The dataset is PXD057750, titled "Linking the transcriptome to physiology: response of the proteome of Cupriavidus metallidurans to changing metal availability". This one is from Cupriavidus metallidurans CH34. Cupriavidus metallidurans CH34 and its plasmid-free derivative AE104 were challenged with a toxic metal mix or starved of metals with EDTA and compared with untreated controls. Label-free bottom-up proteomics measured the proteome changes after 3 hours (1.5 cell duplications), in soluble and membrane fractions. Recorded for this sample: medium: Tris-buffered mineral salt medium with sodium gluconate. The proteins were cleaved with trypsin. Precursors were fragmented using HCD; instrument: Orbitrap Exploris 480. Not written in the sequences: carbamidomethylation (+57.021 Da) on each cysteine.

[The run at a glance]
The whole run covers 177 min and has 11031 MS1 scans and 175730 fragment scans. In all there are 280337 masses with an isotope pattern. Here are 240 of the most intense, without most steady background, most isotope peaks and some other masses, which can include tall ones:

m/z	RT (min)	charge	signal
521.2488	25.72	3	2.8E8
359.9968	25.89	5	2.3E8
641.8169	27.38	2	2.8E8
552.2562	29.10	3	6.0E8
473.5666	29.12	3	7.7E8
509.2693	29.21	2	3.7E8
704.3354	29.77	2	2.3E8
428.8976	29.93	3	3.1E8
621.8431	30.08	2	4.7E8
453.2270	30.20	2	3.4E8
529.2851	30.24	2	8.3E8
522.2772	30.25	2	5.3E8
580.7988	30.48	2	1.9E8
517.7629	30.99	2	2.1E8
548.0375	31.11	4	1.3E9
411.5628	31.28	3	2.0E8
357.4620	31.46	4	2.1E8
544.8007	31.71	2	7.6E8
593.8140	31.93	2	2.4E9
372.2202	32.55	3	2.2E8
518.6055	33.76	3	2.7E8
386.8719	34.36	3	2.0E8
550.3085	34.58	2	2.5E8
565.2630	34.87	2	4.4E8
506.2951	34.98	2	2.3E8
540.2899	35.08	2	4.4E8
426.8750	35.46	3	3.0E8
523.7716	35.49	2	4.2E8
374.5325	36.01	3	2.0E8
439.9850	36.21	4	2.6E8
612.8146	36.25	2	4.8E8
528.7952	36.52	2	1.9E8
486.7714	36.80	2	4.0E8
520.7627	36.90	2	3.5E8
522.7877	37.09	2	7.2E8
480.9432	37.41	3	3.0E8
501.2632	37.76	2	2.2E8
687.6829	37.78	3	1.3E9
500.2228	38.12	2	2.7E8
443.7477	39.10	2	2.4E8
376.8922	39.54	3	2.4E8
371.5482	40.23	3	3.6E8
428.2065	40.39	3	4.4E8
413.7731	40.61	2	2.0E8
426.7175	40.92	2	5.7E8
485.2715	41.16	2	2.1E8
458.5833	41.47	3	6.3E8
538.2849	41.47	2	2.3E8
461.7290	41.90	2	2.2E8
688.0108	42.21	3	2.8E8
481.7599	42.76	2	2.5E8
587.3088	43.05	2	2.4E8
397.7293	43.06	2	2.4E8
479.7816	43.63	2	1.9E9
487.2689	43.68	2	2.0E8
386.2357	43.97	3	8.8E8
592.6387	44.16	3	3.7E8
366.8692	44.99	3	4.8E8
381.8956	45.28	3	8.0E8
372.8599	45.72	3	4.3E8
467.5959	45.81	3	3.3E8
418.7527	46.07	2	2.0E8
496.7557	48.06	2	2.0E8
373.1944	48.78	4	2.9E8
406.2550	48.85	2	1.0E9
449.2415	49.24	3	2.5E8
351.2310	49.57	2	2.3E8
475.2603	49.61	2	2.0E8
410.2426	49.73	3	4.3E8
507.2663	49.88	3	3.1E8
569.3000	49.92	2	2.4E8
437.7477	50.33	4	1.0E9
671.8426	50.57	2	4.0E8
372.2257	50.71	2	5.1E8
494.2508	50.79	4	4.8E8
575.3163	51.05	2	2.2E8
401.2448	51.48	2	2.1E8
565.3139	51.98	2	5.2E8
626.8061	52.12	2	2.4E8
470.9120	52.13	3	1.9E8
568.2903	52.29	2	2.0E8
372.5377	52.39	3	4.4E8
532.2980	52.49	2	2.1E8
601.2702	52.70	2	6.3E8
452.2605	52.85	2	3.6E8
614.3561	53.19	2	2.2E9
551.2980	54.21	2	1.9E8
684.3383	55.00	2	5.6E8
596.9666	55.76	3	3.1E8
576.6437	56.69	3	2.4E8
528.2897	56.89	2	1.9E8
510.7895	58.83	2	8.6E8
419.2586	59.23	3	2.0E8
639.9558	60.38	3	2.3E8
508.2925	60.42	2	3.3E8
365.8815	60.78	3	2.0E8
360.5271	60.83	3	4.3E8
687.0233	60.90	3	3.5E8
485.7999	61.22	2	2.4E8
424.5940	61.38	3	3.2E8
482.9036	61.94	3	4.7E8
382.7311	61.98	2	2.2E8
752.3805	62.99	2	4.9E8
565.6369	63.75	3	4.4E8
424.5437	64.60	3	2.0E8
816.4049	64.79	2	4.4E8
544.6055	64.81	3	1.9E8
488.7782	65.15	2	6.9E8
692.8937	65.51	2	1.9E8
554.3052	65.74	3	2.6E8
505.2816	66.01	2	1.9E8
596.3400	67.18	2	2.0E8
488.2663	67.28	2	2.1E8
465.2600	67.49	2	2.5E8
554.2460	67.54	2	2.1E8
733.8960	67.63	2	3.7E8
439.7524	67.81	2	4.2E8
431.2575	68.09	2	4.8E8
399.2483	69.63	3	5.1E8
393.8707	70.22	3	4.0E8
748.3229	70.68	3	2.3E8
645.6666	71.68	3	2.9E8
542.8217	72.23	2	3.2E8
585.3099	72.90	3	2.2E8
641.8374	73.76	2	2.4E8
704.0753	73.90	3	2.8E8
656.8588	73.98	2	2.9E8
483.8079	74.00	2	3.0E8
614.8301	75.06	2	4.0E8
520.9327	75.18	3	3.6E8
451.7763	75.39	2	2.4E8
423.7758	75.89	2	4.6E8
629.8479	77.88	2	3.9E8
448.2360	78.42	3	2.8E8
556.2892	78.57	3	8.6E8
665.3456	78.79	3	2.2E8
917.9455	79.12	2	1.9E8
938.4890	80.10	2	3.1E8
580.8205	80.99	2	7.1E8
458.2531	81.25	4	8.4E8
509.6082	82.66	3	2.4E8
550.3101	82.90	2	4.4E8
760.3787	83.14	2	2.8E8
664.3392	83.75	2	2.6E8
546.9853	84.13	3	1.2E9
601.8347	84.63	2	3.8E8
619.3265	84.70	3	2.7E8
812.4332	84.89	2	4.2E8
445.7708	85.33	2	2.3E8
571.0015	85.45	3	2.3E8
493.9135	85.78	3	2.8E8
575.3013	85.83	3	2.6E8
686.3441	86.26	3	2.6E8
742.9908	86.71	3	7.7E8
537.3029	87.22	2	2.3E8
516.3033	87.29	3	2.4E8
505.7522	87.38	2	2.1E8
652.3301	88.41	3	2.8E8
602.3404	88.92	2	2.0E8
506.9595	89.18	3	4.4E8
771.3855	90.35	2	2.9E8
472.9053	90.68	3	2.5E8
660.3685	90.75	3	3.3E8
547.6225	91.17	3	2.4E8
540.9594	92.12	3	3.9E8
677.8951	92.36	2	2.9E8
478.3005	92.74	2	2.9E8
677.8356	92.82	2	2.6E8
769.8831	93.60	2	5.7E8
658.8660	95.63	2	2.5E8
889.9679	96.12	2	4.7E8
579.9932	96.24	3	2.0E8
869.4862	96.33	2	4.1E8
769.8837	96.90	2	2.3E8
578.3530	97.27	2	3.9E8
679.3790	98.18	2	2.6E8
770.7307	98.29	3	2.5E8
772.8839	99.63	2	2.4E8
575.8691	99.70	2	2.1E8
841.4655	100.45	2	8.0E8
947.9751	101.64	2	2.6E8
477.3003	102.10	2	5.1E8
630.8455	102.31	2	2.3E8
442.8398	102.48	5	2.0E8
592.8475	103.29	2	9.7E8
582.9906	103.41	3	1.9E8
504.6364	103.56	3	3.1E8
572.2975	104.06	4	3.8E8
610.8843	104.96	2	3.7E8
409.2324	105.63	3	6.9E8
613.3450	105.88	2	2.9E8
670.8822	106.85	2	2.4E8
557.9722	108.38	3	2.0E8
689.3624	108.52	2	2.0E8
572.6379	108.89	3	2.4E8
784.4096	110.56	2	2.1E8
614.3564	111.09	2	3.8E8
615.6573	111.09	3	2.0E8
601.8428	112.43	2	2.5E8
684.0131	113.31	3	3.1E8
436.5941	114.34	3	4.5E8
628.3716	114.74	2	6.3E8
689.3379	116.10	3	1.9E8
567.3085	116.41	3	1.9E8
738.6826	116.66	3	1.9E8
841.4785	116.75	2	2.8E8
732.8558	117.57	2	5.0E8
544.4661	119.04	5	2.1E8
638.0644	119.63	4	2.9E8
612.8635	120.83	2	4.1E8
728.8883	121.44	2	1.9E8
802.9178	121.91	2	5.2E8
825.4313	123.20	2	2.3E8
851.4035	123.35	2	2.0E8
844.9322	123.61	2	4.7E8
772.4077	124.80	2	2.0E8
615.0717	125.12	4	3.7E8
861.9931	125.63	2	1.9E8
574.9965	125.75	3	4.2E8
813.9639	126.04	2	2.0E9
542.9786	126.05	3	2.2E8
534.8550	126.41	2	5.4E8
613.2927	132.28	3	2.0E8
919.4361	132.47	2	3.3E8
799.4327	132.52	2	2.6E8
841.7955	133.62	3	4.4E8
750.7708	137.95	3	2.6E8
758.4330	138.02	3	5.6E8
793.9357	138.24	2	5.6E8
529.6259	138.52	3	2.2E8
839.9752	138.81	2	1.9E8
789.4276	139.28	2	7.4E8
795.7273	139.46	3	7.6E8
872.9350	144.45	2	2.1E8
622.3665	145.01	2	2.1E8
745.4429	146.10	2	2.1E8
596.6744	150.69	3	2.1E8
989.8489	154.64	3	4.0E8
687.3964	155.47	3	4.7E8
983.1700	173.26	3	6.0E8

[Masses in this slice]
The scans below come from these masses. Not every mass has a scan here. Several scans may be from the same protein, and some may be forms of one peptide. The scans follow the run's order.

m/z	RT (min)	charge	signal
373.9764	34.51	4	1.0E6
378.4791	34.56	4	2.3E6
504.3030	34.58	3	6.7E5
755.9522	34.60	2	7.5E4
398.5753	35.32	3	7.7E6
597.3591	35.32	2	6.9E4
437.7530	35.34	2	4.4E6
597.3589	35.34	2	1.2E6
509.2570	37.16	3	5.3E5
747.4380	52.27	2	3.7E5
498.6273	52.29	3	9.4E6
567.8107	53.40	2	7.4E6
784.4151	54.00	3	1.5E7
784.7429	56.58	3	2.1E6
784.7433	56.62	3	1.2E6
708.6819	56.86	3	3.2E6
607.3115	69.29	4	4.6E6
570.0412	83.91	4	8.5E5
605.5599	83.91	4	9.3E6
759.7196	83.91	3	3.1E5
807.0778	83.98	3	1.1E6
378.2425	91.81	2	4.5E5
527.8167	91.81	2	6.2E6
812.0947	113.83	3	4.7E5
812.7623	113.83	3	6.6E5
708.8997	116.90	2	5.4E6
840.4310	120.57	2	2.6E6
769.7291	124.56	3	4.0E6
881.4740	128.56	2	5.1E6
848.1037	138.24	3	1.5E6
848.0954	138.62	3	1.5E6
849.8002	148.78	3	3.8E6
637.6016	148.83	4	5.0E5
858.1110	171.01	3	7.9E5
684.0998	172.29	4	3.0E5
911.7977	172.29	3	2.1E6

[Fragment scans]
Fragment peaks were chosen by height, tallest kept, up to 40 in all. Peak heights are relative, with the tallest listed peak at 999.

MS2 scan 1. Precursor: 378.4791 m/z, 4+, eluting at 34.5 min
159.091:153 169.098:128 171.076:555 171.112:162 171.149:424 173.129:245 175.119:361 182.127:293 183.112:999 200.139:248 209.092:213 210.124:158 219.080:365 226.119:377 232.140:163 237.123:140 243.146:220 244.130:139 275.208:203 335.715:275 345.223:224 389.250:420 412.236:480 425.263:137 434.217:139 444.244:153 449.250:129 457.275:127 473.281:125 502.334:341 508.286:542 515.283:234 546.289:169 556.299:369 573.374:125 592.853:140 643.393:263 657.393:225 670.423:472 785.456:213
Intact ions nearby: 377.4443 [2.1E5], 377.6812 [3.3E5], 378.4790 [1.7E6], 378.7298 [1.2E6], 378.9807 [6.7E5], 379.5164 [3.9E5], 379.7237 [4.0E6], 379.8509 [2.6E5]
Best candidate: QVVASIKDPAINKK
Confidence: near certain
Protein: Extra-cytoplasmic solute receptor protein (bug, Q1LDI3)
What each peak is:
200.139 → a2
210.124 → b2-H2O
275.208 → y2
335.715 → y6²⁺
389.250 → y3
412.236 → b8-H2O²⁺
444.244 → int SIKD
457.275 → y8²⁺
502.334 → y4
573.374 → y5
592.853 → y11²⁺
670.423 → y6
785.456 → y7

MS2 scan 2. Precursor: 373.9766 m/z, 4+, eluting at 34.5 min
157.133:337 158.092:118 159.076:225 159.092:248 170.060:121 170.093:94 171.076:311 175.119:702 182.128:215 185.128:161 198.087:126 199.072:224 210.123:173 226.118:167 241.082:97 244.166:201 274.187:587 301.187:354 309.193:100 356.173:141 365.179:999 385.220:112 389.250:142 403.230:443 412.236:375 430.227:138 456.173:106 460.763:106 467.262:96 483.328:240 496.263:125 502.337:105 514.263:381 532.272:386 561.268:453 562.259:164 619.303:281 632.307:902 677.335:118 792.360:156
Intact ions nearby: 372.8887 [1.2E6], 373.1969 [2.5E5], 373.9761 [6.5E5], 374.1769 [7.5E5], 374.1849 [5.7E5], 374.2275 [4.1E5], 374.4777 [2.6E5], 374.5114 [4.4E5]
Best candidate: QVVAS[Dehydrated]IKDPAINKK
Confidence: long shot
Alternative assignments: QVVASIKD[Dehydrated]PAINKK - long shot
Protein: Extra-cytoplasmic solute receptor protein (bug, Q1LDI3), if the peptide is right
What each peak is for the leading candidate:
210.123 → b2-H2O
309.193 → b3-H2O
389.250 → y3
403.230 → b8-H2O²⁺
412.236 → b8²⁺
460.763 → b9²⁺
467.262 → b5
502.337 → y4

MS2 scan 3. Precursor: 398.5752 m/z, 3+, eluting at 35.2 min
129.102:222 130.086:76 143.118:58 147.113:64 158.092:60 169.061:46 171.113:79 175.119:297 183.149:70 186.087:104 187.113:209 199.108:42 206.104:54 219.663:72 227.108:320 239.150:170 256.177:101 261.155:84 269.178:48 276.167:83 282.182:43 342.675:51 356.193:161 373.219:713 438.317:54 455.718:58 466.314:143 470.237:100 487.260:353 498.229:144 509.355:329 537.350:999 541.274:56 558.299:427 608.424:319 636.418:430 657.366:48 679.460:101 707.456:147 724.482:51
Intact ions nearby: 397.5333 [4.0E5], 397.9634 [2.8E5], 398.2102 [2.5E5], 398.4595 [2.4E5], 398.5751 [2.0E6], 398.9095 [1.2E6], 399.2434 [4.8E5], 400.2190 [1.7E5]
Best candidate: VRPLAVANPTR
Confidence: near certain
Protein: Extra-cytoplasmic solute receptor protein (bug, Q1LDI3)
What each peak is:
143.118 → int AV-CO
158.092 → y1-NH3
171.113 → int AV
175.119 → y1
186.087 → int AN
187.113 → y3²⁺
199.108 → int PT
239.150 → b2-NH3
256.177 → b2
269.178 → b5²⁺
276.167 → y2
282.182 → int PLA
356.193 → y3-NH3
373.219 → y3
438.317 → a4
466.314 → b4
470.237 → y4-NH3
487.260 → y4
509.355 → a5
537.350 → b5
541.274 → y5-NH3
558.299 → y5
608.424 → a6
636.418 → b6
657.366 → y6
679.460 → a7
707.456 → b7

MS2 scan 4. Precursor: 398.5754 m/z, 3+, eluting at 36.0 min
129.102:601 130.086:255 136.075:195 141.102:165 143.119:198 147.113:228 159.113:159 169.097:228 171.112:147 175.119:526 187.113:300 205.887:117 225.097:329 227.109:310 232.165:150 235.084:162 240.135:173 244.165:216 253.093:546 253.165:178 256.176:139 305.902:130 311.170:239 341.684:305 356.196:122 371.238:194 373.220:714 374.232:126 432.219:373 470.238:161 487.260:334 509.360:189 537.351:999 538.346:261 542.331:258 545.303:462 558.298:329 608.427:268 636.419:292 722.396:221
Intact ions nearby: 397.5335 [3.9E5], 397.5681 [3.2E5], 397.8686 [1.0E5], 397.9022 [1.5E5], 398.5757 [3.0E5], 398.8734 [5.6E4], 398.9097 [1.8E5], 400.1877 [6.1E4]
Same precursor as scan 3. The peaks in common include scan 3's b2, b5, b6, y1, y3, y3²⁺, y4 and y5.
Best candidate: VRPLAVANPTR
Confidence: near certain
Protein: Extra-cytoplasmic solute receptor protein (bug, Q1LDI3)
What each peak is:
175.119 → y1
187.113 → y3²⁺
256.176 → b2
356.196 → y3-NH3
373.220 → y3
470.238 → y4-NH3
487.260 → y4
537.351 → b5
558.298 → y5
608.427 → a6
636.419 → b6

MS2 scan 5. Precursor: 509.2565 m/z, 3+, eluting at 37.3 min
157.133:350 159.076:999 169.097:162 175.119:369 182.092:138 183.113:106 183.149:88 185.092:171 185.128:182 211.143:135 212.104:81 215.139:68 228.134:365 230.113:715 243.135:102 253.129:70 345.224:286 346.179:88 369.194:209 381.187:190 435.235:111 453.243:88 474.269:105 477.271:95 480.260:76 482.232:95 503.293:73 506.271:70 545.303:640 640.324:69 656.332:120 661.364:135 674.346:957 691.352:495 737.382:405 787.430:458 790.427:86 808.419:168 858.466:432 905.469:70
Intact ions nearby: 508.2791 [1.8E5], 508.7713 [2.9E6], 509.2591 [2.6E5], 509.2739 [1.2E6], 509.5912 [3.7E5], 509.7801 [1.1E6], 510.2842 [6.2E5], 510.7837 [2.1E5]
Best candidate: VEAHLTMTHAPYR
Confidence: long shot
Protein: Extra-cytoplasmic solute receptor protein (bug, Q1LDI3), if the peptide is right
What each peak is:
175.119 → y1
435.235 → y3
506.271 → y4
640.324 → y11-H2O²⁺

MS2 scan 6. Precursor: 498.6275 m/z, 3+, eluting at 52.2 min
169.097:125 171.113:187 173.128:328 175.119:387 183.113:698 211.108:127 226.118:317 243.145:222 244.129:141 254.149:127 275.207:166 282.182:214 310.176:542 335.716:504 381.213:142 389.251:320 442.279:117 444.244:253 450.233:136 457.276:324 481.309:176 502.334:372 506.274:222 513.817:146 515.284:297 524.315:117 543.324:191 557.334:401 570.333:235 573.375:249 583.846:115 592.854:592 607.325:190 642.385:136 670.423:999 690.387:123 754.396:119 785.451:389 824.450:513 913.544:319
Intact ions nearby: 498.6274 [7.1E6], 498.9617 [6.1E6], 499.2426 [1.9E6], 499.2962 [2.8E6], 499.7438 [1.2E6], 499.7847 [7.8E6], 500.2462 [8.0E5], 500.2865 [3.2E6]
Relative to scan 1, the neutral mass is about 17.03 Da lighter. Shared peaks include scan 1's y3, y4, y5, y6, y6²⁺, y7, y8²⁺ and y11²⁺.
Best candidate: [Gln->pyro-Glu]-QVVASIKDPAINKK
Confidence: near certain
Protein: Extra-cytoplasmic solute receptor protein (bug, Q1LDI3)
What each peak is:
169.097 → int PA
171.113 → int VA
183.113 → a2
211.108 → b2
243.145 → int NK
244.129 → int KD
275.207 → y2
282.182 → a3
310.176 → b3
335.716 → y6²⁺
381.213 → b4
389.251 → y3
444.244 → int SIKD
450.233 → b5-H2O
457.276 → y8²⁺
502.334 → y4
513.817 → y9²⁺
524.315 → int PAINK
557.334 → y10²⁺
573.375 → y5
583.846 → y11-H2O²⁺
592.854 → y11²⁺
642.385 → y12²⁺
670.423 → y6
785.451 → y7
824.450 → b8
913.544 → y8

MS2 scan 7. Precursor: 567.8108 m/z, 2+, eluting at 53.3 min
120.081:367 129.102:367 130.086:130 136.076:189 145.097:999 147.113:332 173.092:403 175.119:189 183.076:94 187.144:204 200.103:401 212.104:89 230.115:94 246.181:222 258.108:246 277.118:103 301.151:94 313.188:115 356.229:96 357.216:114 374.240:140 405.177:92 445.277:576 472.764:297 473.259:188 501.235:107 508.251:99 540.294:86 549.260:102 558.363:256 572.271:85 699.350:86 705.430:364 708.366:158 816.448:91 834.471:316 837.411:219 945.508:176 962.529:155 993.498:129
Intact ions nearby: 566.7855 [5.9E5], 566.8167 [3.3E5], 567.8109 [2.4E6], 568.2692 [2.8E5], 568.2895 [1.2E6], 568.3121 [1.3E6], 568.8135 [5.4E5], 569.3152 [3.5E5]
Best candidate: TAQEFIAQVK
Confidence: near certain
Protein: Extra-cytoplasmic solute receptor protein (bug, Q1LDI3)
What each peak is:
120.081 → imm F
129.102 → y1-H2O
130.086 → y1-NH3
145.097 → a2
147.113 → y1
173.092 → b2
230.115 → int QE-CO
246.181 → y2
258.108 → int QE
277.118 → int EF
301.151 → b3
313.188 → int IAQ
356.229 → y3-H2O
357.216 → y3-NH3
374.240 → y3
405.177 → int QEF
445.277 → y4
472.764 → y8-H2O²⁺
473.259 → y8-NH3²⁺
558.363 → y5
705.430 → y6
834.471 → y7
945.508 → y8-NH3
962.529 → y8
Probable co-eluting peptide: AAGVETVAFDR, 2+, precursor 568.29. Ions: y1 175.119, b3 200.103, y4 508.251, y6 708.366, y7 837.411, y9 993.498

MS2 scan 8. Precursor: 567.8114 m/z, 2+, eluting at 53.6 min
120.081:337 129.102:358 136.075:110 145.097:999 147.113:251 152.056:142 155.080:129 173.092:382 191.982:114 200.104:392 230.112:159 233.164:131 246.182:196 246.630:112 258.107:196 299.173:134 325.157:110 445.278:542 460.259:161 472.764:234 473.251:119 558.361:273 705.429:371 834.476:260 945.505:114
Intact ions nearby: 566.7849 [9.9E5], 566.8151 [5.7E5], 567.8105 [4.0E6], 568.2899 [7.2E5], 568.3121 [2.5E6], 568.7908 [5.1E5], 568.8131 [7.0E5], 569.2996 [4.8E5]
The same precursor as scan 7 and at about the same time. Shared peaks include scan 7's b2, y1, y2, y4, y5, y6 and y7.
Best candidate: TAQEFIAQVK
Confidence: near certain
Protein: Extra-cytoplasmic solute receptor protein (bug, Q1LDI3)
What each peak is:
120.081 → imm F
129.102 → y1-H2O
145.097 → a2
147.113 → y1
155.080 → b2-H2O
173.092 → b2
200.104 → int AQ
230.112 → int QE-CO
246.182 → y2
258.107 → int QE
299.173 → int AQV
445.278 → y4
460.259 → int FIAQ
472.764 → y8-H2O²⁺
473.251 → y8-NH3²⁺
558.361 → y5
705.429 → y6
834.476 → y7
945.505 → y8-NH3

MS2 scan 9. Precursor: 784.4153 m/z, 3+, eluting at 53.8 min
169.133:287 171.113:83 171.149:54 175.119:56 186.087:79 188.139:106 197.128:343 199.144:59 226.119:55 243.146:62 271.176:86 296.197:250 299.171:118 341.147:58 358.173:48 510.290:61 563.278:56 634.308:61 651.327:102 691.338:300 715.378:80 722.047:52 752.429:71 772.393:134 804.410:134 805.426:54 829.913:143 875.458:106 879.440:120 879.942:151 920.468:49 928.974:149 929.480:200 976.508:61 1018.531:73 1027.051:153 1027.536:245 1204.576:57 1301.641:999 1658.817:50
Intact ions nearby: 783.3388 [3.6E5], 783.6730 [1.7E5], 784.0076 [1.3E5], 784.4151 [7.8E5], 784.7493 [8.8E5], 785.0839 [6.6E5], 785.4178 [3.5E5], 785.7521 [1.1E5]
Best candidate: IGQPVVVDNKPGGNTAIGASETAR
Confidence: near certain
Protein: Extra-cytoplasmic solute receptor protein (bug, Q1LDI3)
What each peak is:
169.133 → int PV-CO
171.113 → b2
171.149 → int VV-CO
175.119 → y1
186.087 → int GQ
197.128 → int PV
199.144 → int VV
226.119 → int QP
243.146 → int NK
271.176 → a3
296.197 → int PVV
299.171 → b3
358.173 → int DNK
510.290 → int PVVVD
563.278 → y5
634.308 → y6
651.327 → y14²⁺
691.338 → y7
715.378 → y15²⁺
772.393 → y16²⁺
804.410 → y8
829.913 → y17²⁺
875.458 → y9
879.440 → y18²⁺
879.942 → y18²⁺+i
920.468 → y19-NH3²⁺
928.974 → y19²⁺
929.480 → b20-H2O²⁺
976.508 → y10
1018.531 → y21-NH3²⁺
1027.051 → y21²⁺
1204.576 → y13
1301.641 → y14
1658.817 → y17

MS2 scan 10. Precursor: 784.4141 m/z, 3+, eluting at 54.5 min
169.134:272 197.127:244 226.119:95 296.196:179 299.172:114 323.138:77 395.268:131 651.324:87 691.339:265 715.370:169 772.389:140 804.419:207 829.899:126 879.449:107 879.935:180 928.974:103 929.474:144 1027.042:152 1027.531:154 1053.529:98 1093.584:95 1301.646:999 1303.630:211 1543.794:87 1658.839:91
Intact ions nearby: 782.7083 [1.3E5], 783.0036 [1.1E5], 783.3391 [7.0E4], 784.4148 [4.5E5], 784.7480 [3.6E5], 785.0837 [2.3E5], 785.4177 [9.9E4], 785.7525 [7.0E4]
Same precursor as scan 9. Recurring here: that scan's y14²⁺, y15²⁺, y16²⁺, y17, y17²⁺, y18²⁺, y19²⁺ and y21²⁺.
Best candidate: IGQPVVVDNKPGGNTAIGASETAR
Confidence: very likely
Protein: Extra-cytoplasmic solute receptor protein (bug, Q1LDI3)
What each peak is:
169.134 → int PV-CO
197.127 → int PV
226.119 → int QP
296.196 → int PVV
299.172 → b3
395.268 → int PVVV
651.324 → y14²⁺
691.339 → y7
715.370 → y15²⁺
772.389 → y16²⁺
804.419 → y8
829.899 → y17²⁺
879.449 → y18²⁺
928.974 → y19²⁺
929.474 → y19²⁺+i
1027.042 → y21²⁺
1053.529 → b22²⁺
1301.646 → y14
1543.794 → y16
1658.839 → y17

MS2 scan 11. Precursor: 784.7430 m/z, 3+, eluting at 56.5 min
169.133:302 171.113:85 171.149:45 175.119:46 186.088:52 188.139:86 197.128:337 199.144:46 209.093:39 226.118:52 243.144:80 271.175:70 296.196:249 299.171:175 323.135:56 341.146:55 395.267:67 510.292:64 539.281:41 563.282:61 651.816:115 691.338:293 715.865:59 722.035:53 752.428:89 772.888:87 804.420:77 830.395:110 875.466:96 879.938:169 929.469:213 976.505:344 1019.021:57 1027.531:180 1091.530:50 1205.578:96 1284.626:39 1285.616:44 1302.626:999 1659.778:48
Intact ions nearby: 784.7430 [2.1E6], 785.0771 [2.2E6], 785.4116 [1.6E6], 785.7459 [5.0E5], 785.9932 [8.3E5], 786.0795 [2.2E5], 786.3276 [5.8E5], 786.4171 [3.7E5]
Against scan 9, this peptide measures about 0.98 Da heavier. Shared peaks include that scan's b2, b3, y1, y5, y7, y8, y9 and y10. Moved by the same mass, divided by the ion's charge: that scan's y13 to 1205.578, y14 to 1302.626, y14²⁺ to 651.816, y15²⁺ to 715.865, y16²⁺ to 772.888.
Best candidate: IGQPVVVDNKPGGN[Deamidated]TAIGASETAR
Confidence: near certain
Protein: Extra-cytoplasmic solute receptor protein (bug, Q1LDI3)
What each peak is:
169.133 → int PV-CO
171.113 → b2
171.149 → int VV-CO
175.119 → y1
186.088 → int GQ
197.128 → int PV
199.144 → int VV
226.118 → int QP
243.144 → int NK
271.175 → a3
296.196 → int PVV
299.171 → b3
395.267 → int PVVV
510.292 → int PVVVD
563.282 → y5
651.816 → y14²⁺
691.338 → y7
715.865 → y15²⁺
772.888 → y16²⁺
804.420 → y8
830.395 → y17²⁺
875.466 → y9
879.938 → y18²⁺
929.469 → y19²⁺
976.505 → y10
1019.021 → y21-NH3²⁺
1027.531 → y21²⁺
1091.530 → y11
1205.578 → y13
1284.626 → y14-H2O
1302.626 → y14
1659.778 → y17

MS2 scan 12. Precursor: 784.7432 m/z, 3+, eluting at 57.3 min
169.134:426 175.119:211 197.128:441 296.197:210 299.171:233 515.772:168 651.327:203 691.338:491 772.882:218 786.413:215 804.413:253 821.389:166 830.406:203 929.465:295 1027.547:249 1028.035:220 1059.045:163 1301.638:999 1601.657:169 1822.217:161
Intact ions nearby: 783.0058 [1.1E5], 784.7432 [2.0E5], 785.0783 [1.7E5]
Same precursor as scan 11. A modification may sit on another residue here, which would move the fragments between the two sites. Recurring here: scan 11's b3, y1, y7, y8, y16²⁺, y17²⁺, y19²⁺ and y21²⁺.
Best candidate: IGQPVVVDN[Deamidated]KPGGNTAIGASETAR
Confidence: very likely
Protein: Extra-cytoplasmic solute receptor protein (bug, Q1LDI3)
What each peak is:
169.134 → int PV-CO
175.119 → y1
197.128 → int PV
296.197 → int PVV
299.171 → b3
651.327 → y14²⁺
691.338 → y7
772.882 → y16²⁺
786.413 → y8-H2O
804.413 → y8
821.389 → y17-H2O²⁺
830.406 → y17²⁺
929.465 → y19²⁺
1027.547 → y21²⁺
1301.638 → y14

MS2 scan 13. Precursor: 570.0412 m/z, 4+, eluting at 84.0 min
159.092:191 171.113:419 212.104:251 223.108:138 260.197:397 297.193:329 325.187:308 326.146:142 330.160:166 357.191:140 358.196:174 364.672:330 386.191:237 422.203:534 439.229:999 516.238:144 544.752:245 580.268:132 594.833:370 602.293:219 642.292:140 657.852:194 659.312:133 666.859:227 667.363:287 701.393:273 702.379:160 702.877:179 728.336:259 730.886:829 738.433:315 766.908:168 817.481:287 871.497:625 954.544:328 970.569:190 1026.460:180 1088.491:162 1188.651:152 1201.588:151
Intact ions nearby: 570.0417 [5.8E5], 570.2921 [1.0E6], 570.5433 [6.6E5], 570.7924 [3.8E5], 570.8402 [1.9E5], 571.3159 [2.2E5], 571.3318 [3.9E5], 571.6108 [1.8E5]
Best candidate: PGGINYGSAGAGSPHHLAMELLK
Confidence: near certain
Protein: Extra-cytoplasmic solute receptor protein (bug, Q1LDI3)
What each peak is:
171.113 → int GI
212.104 → b3
260.197 → y2
297.193 → a4
325.187 → b4
422.203 → b5-NH3
439.229 → b5
594.833 → y10²⁺
602.293 → b6
642.292 → b7-NH3
657.852 → y12-H2O²⁺
659.312 → b7
666.859 → y12²⁺
667.363 → y12²⁺+i
702.379 → y13²⁺
702.877 → y13²⁺+i
728.336 → b8-H2O
730.886 → y14²⁺
817.481 → y7
954.544 → y8
1188.651 → y10

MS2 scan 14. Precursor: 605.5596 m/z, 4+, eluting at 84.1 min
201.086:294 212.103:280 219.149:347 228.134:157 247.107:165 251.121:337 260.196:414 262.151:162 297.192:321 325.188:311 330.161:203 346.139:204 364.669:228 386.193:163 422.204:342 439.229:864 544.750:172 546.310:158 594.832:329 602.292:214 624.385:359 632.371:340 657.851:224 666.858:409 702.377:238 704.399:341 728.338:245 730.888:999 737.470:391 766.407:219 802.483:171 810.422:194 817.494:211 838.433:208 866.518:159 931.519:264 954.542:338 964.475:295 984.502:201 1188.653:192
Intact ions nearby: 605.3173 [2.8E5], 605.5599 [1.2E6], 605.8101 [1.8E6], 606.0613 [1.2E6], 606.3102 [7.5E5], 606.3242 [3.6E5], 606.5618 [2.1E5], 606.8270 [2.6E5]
Relative to scan 13, the neutral mass is about 142.07 Da heavier. The two peak together, so the shorter may have broken off the longer in the ion source. The peaks in common include that scan's y2, y7, y8, y10, y10²⁺, y12²⁺, y13²⁺ and y14²⁺.
Best candidate: AAPGGINYGSAGAGSPHHLAMELLK
Confidence: very likely
Protein: Extra-cytoplasmic solute receptor protein (bug, Q1LDI3)
What each peak is:
212.103 → int PGG
228.134 → int GGI
260.196 → y2
325.188 → int PGGI
439.229 → int PGGIN
546.310 → y9²⁺
594.832 → y10²⁺
602.292 → int PGGINY
657.851 → y12-H2O²⁺
666.858 → y12²⁺
702.377 → y13²⁺
704.399 → y6
730.888 → y14²⁺
766.407 → y15²⁺
817.494 → y7
838.433 → y17²⁺
954.542 → y8
1188.653 → y10

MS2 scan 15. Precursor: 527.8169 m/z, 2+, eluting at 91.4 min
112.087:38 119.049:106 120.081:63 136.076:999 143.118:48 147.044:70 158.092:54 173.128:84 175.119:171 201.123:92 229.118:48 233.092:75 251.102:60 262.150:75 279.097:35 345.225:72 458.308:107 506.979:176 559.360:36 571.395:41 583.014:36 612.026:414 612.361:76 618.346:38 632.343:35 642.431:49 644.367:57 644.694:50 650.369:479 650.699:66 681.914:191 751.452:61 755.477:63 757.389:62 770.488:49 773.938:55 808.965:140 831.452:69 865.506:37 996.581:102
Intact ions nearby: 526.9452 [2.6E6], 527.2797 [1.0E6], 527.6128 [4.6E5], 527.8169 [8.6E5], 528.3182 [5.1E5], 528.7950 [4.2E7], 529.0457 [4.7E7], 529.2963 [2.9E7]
Best candidate: DLAPVTLIGR
Confidence: very likely
Protein: Extra-cytoplasmic solute receptor protein (bug, Q1LDI3)
What each peak is:
112.087 → imm R-NH3
158.092 → y1-NH3
175.119 → y1
201.123 → a2
229.118 → b2
345.225 → y3
458.308 → y4
559.360 → y5
755.477 → y7
Probable co-eluting peptide: YDSLDRPLRPEQAILGLR, 4+, precursor 528.79. Ions: b2 279.097, y5 571.395, y6 642.431, y7 770.488, y9 996.581

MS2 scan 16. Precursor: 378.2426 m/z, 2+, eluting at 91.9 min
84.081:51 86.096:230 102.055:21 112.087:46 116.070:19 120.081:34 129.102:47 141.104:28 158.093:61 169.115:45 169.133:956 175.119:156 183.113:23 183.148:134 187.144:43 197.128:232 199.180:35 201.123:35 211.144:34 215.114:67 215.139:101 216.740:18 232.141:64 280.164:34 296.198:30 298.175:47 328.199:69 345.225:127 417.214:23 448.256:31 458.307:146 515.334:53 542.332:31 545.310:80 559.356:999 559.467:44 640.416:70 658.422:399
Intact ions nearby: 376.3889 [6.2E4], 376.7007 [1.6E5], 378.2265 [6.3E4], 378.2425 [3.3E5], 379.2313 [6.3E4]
Compared with scan 15, the neutral mass is about 299.15 Da lighter. The two peak together, so the shorter may have broken off the longer in the ion source. The peaks in common include scan 15's y1, y3, y4 and y5.
Best candidate: PVTLIGR
Confidence: near certain
Protein: Extra-cytoplasmic solute receptor protein (bug, Q1LDI3)
What each peak is:
86.096 → imm L/I
112.087 → imm R-NH3
158.093 → y1-NH3
169.133 → a2
175.119 → y1
183.113 → int VT-H2O
187.144 → int TL-CO
197.128 → b2
201.123 → int VT
215.114 → y2-NH3
215.139 → int TL
232.141 → y2
280.164 → b3-H2O
298.175 → b3
328.199 → y3-NH3
345.225 → y3
458.307 → y4
542.332 → y5-NH3
559.356 → y5
640.416 → y6-H2O
658.422 → y6

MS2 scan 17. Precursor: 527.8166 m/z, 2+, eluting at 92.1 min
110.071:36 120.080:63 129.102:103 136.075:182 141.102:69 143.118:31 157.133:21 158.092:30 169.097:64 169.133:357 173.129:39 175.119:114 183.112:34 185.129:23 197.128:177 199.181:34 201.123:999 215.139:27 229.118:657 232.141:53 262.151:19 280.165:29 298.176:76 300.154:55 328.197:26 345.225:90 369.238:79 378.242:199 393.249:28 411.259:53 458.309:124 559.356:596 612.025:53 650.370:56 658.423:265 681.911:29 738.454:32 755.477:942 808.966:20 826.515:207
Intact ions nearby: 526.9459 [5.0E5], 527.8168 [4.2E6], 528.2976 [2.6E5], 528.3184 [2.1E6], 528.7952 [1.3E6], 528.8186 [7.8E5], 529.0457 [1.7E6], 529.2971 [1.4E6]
Same precursor as scan 15. Recurring here: that scan's b2, y1, y3, y4, y5 and y7.
Best candidate: DLAPVTLIGR
Confidence: near certain
Protein: Extra-cytoplasmic solute receptor protein (bug, Q1LDI3)
What each peak is:
141.102 → int AP-CO
157.133 → int LA-CO
158.092 → y1-NH3
169.097 → int AP
169.133 → int PV-CO
175.119 → y1
185.129 → int LA
197.128 → int PV
201.123 → a2
215.139 → int TL
229.118 → b2
232.141 → y2
280.165 → int PVT-H2O
298.176 → int PVT
300.154 → b3
328.197 → y3-NH3
345.225 → y3
369.238 → y7-H2O²⁺
378.242 → y7²⁺
411.259 → int PVTL
458.309 → y4
559.356 → y5
658.423 → y6
738.454 → y7-NH3
755.477 → y7
826.515 → y8

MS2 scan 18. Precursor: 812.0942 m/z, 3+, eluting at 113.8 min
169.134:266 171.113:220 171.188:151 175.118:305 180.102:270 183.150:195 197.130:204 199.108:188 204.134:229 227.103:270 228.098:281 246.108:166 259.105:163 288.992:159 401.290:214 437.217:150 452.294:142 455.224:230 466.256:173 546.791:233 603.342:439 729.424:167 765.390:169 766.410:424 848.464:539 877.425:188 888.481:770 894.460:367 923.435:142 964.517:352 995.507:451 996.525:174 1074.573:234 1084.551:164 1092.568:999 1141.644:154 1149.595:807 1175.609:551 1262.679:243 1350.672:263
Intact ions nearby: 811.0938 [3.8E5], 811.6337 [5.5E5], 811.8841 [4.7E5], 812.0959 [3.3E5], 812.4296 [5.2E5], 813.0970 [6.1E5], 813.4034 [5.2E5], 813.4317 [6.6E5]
Best candidate: KLVDFGVEPVGNSPTQYSDLLR
Confidence: very likely
Protein: Extra-cytoplasmic solute receptor protein (bug, Q1LDI3)
What each peak is:
169.134 → int PV-CO
171.113 → int PT-CO
175.118 → y1
197.130 → int PV
199.108 → int PT
227.103 → int EP
259.105 → int GNS
401.290 → y3
455.224 → int PVGNS
546.791 → y9²⁺
603.342 → b5
765.390 → y14-NH3²⁺
766.410 → y6
877.425 → y7-NH3
888.481 → b8
894.460 → y7
995.507 → y8
1074.573 → y9-H2O
1092.568 → y9
1141.644 → b11
1350.672 → y12

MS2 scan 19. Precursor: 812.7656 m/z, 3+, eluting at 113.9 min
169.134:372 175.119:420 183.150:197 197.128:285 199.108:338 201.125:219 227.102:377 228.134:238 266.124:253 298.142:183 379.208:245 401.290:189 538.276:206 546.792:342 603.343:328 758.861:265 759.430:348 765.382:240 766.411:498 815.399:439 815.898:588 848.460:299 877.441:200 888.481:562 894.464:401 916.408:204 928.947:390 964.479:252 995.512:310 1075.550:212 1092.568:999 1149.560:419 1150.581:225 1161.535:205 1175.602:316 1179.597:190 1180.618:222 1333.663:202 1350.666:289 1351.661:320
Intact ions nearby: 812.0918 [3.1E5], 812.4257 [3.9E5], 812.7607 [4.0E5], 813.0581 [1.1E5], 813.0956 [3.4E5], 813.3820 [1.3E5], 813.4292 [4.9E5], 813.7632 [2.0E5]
Best candidate: KLVDFGVEPVGNSPTQYSDLLR as its M+2 isotope
Confidence: very likely
Protein: Extra-cytoplasmic solute receptor protein (bug, Q1LDI3)
What each peak is:
169.134 → int PV-CO
175.119 → y1
197.128 → int PV
199.108 → int PT
227.102 → int EP
401.290 → y3
538.276 → y9-NH3²⁺
546.792 → y9²⁺
603.343 → b5
759.430 → b7
765.382 → y14-NH3²⁺
766.411 → y6
877.441 → y7-NH3
888.481 → b8
894.464 → y7
995.512 → y8
1075.550 → y9-NH3
1092.568 → y9
1179.597 → y10
1350.666 → y12
1351.661 → y12+i

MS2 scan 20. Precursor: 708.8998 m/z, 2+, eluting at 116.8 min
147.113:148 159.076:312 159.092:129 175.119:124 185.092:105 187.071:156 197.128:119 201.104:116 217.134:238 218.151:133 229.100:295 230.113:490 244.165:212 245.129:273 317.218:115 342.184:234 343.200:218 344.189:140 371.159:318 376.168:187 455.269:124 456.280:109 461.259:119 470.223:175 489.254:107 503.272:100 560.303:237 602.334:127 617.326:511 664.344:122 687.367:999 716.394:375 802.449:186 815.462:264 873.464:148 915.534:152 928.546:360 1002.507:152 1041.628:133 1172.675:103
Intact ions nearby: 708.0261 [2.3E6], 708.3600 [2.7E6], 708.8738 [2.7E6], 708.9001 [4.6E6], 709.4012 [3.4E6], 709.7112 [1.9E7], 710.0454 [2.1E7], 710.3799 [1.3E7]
Best candidate: FPMILVVGPGSTAK
Confidence: near certain
Protein: Extra-cytoplasmic solute receptor protein (bug, Q1LDI3)
What each peak is:
147.113 → y1
217.134 → a2
218.151 → y2
245.129 → b2
342.184 → int PMI
376.168 → b3
455.269 → int PMIL
461.259 → a4
489.254 → b4
560.303 → y6
602.334 → b5
617.326 → y7
716.394 → y8
815.462 → y9
928.546 → y10
1041.628 → y11
1172.675 → y12
Probable co-eluting peptide: SAALLAGDVDVIESVPSADVAK, 3+, precursor 709.71. Ions: b2 159.076, b3 230.113, y3 317.218, b4 343.200, b5 456.280, y7 687.367, y9 873.464, y10 1002.507

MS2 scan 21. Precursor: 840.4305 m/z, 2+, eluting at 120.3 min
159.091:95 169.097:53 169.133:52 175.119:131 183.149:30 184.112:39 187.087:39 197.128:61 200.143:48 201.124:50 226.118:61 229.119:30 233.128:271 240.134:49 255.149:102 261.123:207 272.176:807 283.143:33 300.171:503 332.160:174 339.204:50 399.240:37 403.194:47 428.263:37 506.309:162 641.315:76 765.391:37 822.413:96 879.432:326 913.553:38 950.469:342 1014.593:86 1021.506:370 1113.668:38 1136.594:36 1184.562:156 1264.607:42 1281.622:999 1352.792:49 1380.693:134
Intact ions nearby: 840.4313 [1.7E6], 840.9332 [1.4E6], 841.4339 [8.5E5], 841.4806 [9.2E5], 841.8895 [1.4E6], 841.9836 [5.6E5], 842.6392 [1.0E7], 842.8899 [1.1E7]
Best candidate: WIVPYAAGGGSDFLAR
Confidence: near certain
Protein: Extra-cytoplasmic solute receptor protein (bug, Q1LDI3)
What each peak is:
159.091 → imm W
169.133 → int VP-CO
175.119 → y1
197.128 → int VP
233.128 → int PY-CO
261.123 → int PY
272.176 → a2
300.171 → b2
332.160 → int PYA
399.240 → b3
403.194 → y8-NH3²⁺
506.309 → y4
641.315 → y13²⁺
765.391 → y7
822.413 → y8
879.432 → y9
950.469 → y10
1021.506 → y11
1184.562 → y12
1264.607 → y13-NH3
1281.622 → y13
1380.693 → y14

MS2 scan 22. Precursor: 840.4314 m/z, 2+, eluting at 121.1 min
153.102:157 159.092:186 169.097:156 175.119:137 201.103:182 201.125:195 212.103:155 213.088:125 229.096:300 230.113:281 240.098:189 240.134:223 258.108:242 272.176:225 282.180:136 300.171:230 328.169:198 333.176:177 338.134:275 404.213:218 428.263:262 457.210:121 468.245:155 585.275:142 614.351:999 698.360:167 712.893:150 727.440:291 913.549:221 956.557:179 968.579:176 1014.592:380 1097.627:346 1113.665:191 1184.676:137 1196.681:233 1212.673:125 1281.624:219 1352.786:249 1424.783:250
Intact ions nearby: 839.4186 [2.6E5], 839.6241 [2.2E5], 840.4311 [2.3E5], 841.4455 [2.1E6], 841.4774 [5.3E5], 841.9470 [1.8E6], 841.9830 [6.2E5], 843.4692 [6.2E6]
The same precursor as scan 21. Shared peaks include that scan's b2, y1 and y13.
Best candidate: WIVPYAAGGGSDFLAR
Confidence: toss-up
Protein: Extra-cytoplasmic solute receptor protein (bug, Q1LDI3), if the peptide is right
What each peak is:
159.092 → imm W
175.119 → y1
272.176 → a2
300.171 → b2
1281.624 → y13

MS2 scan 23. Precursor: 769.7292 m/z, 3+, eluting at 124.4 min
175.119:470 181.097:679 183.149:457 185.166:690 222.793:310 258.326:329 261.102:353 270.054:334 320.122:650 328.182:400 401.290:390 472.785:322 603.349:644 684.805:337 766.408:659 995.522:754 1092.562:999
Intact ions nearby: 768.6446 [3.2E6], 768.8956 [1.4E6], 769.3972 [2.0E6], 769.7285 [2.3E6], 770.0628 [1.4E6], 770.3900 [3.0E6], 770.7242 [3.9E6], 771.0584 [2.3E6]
Best candidate: LVDFGVEPVGNSPTQYSDLLR as its M+1 isotope
Confidence: very likely
Protein: Extra-cytoplasmic solute receptor protein (bug, Q1LDI3)
What each peak is:
175.119 → y1
185.166 → a2
320.122 → int DFG
328.182 → b3
401.290 → y3
603.349 → y5
766.408 → y6
995.522 → y8
1092.562 → y9

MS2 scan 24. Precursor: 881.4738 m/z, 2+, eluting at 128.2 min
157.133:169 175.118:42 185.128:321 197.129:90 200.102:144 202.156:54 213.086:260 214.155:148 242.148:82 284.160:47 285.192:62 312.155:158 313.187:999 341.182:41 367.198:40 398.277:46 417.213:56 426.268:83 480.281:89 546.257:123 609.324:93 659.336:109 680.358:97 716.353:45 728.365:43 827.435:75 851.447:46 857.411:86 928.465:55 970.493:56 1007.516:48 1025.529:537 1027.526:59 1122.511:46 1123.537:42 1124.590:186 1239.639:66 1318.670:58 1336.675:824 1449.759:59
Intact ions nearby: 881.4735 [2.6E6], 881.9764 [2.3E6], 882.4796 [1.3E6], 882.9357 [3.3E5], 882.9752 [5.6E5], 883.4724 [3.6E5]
Best candidate: LAQLPDVPTFAELGYK
Confidence: near certain
Protein: Extra-cytoplasmic solute receptor protein (bug, Q1LDI3)
What each peak is:
157.133 → a2
185.128 → b2
197.129 → int VP
200.102 → int AQ
213.086 → int PD
214.155 → int QL-CO
242.148 → int QL
285.192 → a3
312.155 → int PDV
313.187 → b3
367.198 → y3
398.277 → a4
417.213 → int PTFA
426.268 → b4
480.281 → y4
546.257 → int PTFAE
609.324 → y5
659.336 → int PTFAEL
680.358 → y6
827.435 → y7
1007.516 → y9-H2O
1025.529 → y9
1124.590 → y10
1318.670 → y12-H2O
1336.675 → y12
1449.759 → y13

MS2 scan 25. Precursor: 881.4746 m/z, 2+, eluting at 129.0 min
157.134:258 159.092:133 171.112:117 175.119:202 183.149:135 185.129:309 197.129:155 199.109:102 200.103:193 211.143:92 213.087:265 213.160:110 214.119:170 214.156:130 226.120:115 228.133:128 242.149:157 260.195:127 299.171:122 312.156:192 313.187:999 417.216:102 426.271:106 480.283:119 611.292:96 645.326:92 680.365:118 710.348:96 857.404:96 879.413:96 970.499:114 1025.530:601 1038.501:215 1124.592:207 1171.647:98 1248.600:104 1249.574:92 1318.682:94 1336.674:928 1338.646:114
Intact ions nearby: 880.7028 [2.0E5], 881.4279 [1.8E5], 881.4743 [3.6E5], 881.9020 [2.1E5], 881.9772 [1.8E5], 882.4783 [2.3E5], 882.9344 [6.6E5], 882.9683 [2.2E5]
The same precursor as scan 24. Recurring here: scan 24's b2, b3, b4, y4, y6, y9, y10 and y12.
Best candidate: LAQLPDVPTFAELGYK
Confidence: very likely
Protein: Extra-cytoplasmic solute receptor protein (bug, Q1LDI3)
What each peak is:
157.134 → a2
171.112 → int LG
183.149 → int LP-CO
185.129 → b2
197.129 → int VP
199.109 → int PT
200.103 → int AQ
211.143 → int LP
213.087 → int PD
214.156 → int QL-CO
242.149 → int QL
312.156 → int PDV
313.187 → b3
417.216 → int PTFA
426.271 → b4
480.283 → y4
680.365 → y6
1025.530 → y9
1124.592 → y10
1318.682 → y12-H2O
1336.674 → y12

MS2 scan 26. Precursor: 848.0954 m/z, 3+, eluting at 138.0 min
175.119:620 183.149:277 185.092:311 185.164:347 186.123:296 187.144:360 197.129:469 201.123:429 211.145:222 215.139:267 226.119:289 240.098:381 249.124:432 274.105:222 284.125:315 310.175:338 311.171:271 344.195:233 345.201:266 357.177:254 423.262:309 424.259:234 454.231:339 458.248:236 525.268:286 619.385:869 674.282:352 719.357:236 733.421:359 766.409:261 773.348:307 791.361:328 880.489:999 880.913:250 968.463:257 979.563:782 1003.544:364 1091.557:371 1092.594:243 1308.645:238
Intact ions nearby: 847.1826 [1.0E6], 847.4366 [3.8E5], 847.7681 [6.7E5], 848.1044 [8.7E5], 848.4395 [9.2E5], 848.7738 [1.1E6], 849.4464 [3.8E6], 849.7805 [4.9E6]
Best candidate: SPADGYTVLSADN[Deamidated]GTLVFNPVLYK
Confidence: very likely
Protein: Extra-cytoplasmic solute receptor protein (bug, Q1LDI3)
What each peak is:
185.092 → b2
274.105 → int SAD
284.125 → int PAD
310.175 → y2
311.171 → int NPV
423.262 → y3
424.259 → int NPVL
619.385 → y5
674.282 → b7-H2O
733.421 → y6
773.348 → b8-H2O
791.361 → b8
880.489 → y7
979.563 → y8

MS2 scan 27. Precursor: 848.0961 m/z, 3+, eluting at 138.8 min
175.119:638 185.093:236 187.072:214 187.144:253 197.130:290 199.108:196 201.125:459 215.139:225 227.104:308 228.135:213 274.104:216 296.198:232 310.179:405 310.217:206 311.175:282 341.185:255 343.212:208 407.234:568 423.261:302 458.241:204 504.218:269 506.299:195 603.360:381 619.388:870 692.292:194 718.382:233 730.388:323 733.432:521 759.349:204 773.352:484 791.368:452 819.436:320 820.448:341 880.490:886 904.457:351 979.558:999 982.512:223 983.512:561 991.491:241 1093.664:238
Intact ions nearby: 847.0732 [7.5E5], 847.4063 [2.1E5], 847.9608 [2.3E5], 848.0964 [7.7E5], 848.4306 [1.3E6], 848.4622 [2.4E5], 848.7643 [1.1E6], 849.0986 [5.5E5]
The same precursor as scan 26. Recurring here: scan 26's b2, b8, y2, y3, y5, y6, y7 and y8.
Best candidate: SPADGYTVLSADN[Deamidated]GTLVFNPVLYK
Confidence: very likely
Protein: Extra-cytoplasmic solute receptor protein (bug, Q1LDI3)
What each peak is:
185.093 → b2
187.072 → int AD
187.144 → int TL-CO
197.130 → int PV
201.125 → int TV
215.139 → int TL
228.135 → a3
274.104 → int SAD
310.179 → y2
310.217 → int PVL
311.175 → int NPV
423.261 → y3
458.241 → int VFNP
619.388 → y5
692.292 → b7
733.432 → y6
773.352 → b8-H2O
791.368 → b8
880.490 → y7
904.457 → b9
979.558 → y8
991.491 → b10

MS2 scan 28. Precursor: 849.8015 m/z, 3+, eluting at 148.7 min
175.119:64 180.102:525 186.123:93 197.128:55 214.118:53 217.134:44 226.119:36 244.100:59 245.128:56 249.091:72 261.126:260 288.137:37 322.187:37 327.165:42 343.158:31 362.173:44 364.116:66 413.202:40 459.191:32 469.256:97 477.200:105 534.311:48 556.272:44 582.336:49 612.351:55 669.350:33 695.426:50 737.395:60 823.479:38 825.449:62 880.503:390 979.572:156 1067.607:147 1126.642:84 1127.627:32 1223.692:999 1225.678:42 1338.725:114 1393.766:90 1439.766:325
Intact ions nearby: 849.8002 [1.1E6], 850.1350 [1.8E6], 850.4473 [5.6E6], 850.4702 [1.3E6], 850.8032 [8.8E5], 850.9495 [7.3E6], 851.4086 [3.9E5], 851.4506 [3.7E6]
Best candidate: NVEAAALVGMVVPAGTPPDVIATLNK
Confidence: very likely
Protein: Extra-cytoplasmic solute receptor protein (bug, Q1LDI3)
What each peak is:
186.123 → a2
214.118 → b2
343.158 → b3
534.311 → y10²⁺
556.272 → b6
669.350 → b7
825.449 → b9
1067.607 → y10
1225.678 → y12
1393.766 → y14
Probable co-eluting peptide: IM[Oxidation]TDPFVGQLIFFR, 2+, precursor 850.45. Ions: y1 175.119, b2 261.126, y2 322.187, b3 362.173, y3 469.256, b4 477.200, y4 582.336, y5 695.426, y6 823.479, y7 880.503, y8 979.572, y9 1126.642, y10 1223.692, y11 1338.725, y12 1439.766

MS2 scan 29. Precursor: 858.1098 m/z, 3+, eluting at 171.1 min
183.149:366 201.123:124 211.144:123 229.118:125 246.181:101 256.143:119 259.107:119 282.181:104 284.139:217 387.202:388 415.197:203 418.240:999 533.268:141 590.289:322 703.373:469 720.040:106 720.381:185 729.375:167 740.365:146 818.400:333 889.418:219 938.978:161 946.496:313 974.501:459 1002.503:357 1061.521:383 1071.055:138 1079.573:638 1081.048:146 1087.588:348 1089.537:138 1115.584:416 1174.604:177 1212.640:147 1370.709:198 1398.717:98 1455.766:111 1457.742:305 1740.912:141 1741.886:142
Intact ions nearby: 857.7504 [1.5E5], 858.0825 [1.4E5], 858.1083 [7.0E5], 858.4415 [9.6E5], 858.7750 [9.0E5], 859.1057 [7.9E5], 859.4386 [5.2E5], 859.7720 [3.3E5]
Best candidate: unknown

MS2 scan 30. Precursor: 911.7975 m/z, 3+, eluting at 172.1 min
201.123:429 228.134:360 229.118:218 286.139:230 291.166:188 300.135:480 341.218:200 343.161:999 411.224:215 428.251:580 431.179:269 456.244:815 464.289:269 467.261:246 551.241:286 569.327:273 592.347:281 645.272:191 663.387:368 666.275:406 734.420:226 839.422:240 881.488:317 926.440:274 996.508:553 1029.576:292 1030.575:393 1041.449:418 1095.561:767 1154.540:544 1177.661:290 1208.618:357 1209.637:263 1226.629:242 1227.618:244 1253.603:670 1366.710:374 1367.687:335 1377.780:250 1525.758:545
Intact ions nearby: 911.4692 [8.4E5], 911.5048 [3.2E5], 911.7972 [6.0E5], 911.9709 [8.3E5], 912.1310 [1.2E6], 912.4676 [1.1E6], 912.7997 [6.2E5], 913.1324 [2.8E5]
Best candidate: GAGPALSDVAAGQIPAMMVDFAAGAGFIK
Confidence: very likely
Protein: Extra-cytoplasmic solute receptor protein (bug, Q1LDI3)
What each peak is:
431.179 → int PAMM
464.289 → y4
467.261 → b6
592.347 → y6
645.272 → int PAMMVD
663.387 → y7
734.420 → y8
839.422 → b10
881.488 → y9
996.508 → y10
1095.561 → b13
1208.618 → b14
1226.629 → y12
1525.758 → y15
Probable co-eluting peptide: DLGGLIVIDFIDMESGK, 2+, precursor 911.47. Ions: b2 229.118, b3 286.139, y3 291.166, b4 343.161, b5 456.244, b6 569.327, y6 666.275, y10 1154.540, y11 1253.603

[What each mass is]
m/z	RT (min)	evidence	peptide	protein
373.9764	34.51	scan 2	QVVAS[Dehydrated]IKDPAINKK (only a guess)	bug, if the peptide is right
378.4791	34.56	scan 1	QVVASIKDPAINKK	bug
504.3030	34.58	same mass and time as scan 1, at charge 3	QVVASIKDPAINKK	bug
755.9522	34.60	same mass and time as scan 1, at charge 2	QVVASIKDPAINKK	bug
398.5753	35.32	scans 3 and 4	VRPLAVANPTR	bug
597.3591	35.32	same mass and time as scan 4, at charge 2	VRPLAVANPTR	bug
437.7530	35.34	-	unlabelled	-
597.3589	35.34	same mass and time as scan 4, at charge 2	VRPLAVANPTR	bug
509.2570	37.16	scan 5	VEAHLTMTHAPYR (only a guess)	bug, if the peptide is right
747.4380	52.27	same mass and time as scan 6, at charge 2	[Gln->pyro-Glu]-QVVASIKDPAINKK	bug
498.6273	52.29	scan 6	[Gln->pyro-Glu]-QVVASIKDPAINKK	bug
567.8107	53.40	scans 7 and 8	TAQEFIAQVK	bug
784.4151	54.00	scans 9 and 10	IGQPVVVDNKPGGNTAIGASETAR	bug
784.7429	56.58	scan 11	IGQPVVVDNKPGGN[Deamidated]TAIGASETAR	bug
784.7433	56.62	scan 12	IGQPVVVDN[Deamidated]KPGGNTAIGASETAR	bug
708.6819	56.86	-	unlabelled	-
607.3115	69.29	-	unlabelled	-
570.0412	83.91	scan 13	PGGINYGSAGAGSPHHLAMELLK	bug
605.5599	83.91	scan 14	AAPGGINYGSAGAGSPHHLAMELLK	bug
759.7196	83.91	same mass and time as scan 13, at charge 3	PGGINYGSAGAGSPHHLAMELLK	bug
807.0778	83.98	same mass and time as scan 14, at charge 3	AAPGGINYGSAGAGSPHHLAMELLK	bug
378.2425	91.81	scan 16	PVTLIGR	bug
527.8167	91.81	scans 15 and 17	DLAPVTLIGR	bug
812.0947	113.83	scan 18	KLVDFGVEPVGNSPTQYSDLLR	bug
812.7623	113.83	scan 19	KLVDFGVEPVGNSPTQYSDLLR as its M+2 isotope	bug
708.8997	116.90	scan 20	FPMILVVGPGSTAK	bug
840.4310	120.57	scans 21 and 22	WIVPYAAGGGSDFLAR	bug
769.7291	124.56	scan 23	LVDFGVEPVGNSPTQYSDLLR as its M+1 isotope	bug
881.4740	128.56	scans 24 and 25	LAQLPDVPTFAELGYK	bug
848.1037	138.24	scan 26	SPADGYTVLSADN[Deamidated]GTLVFNPVLYK	bug
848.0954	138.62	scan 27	SPADGYTVLSADN[Deamidated]GTLVFNPVLYK	bug
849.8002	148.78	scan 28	NVEAAALVGMVVPAGTPPDVIATLNK	bug
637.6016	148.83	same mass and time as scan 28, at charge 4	NVEAAALVGMVVPAGTPPDVIATLNK	bug
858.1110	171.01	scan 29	unlabelled	-
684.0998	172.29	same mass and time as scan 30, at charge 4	GAGPALSDVAAGQIPAMMVDFAAGAGFIK	bug
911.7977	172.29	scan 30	GAGPALSDVAAGQIPAMMVDFAAGAGFIK	bug

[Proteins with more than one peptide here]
- Scans 1, 3, 4, 6, 7, 8, 9, 10, 11, 12, 13, 14, 15, 16, 17, 18, 19, 20, 21, 23, 24, 25, 26, 27, 28 and 30: 16 peptides of Extra-cytoplasmic solute receptor protein (bug, Q1LDI3). These scans cover residues 40-55, 65-112, 121-179, 193-221 and 225-312 of its 330 residues. Scans 2, 5 and 22 may belong here too.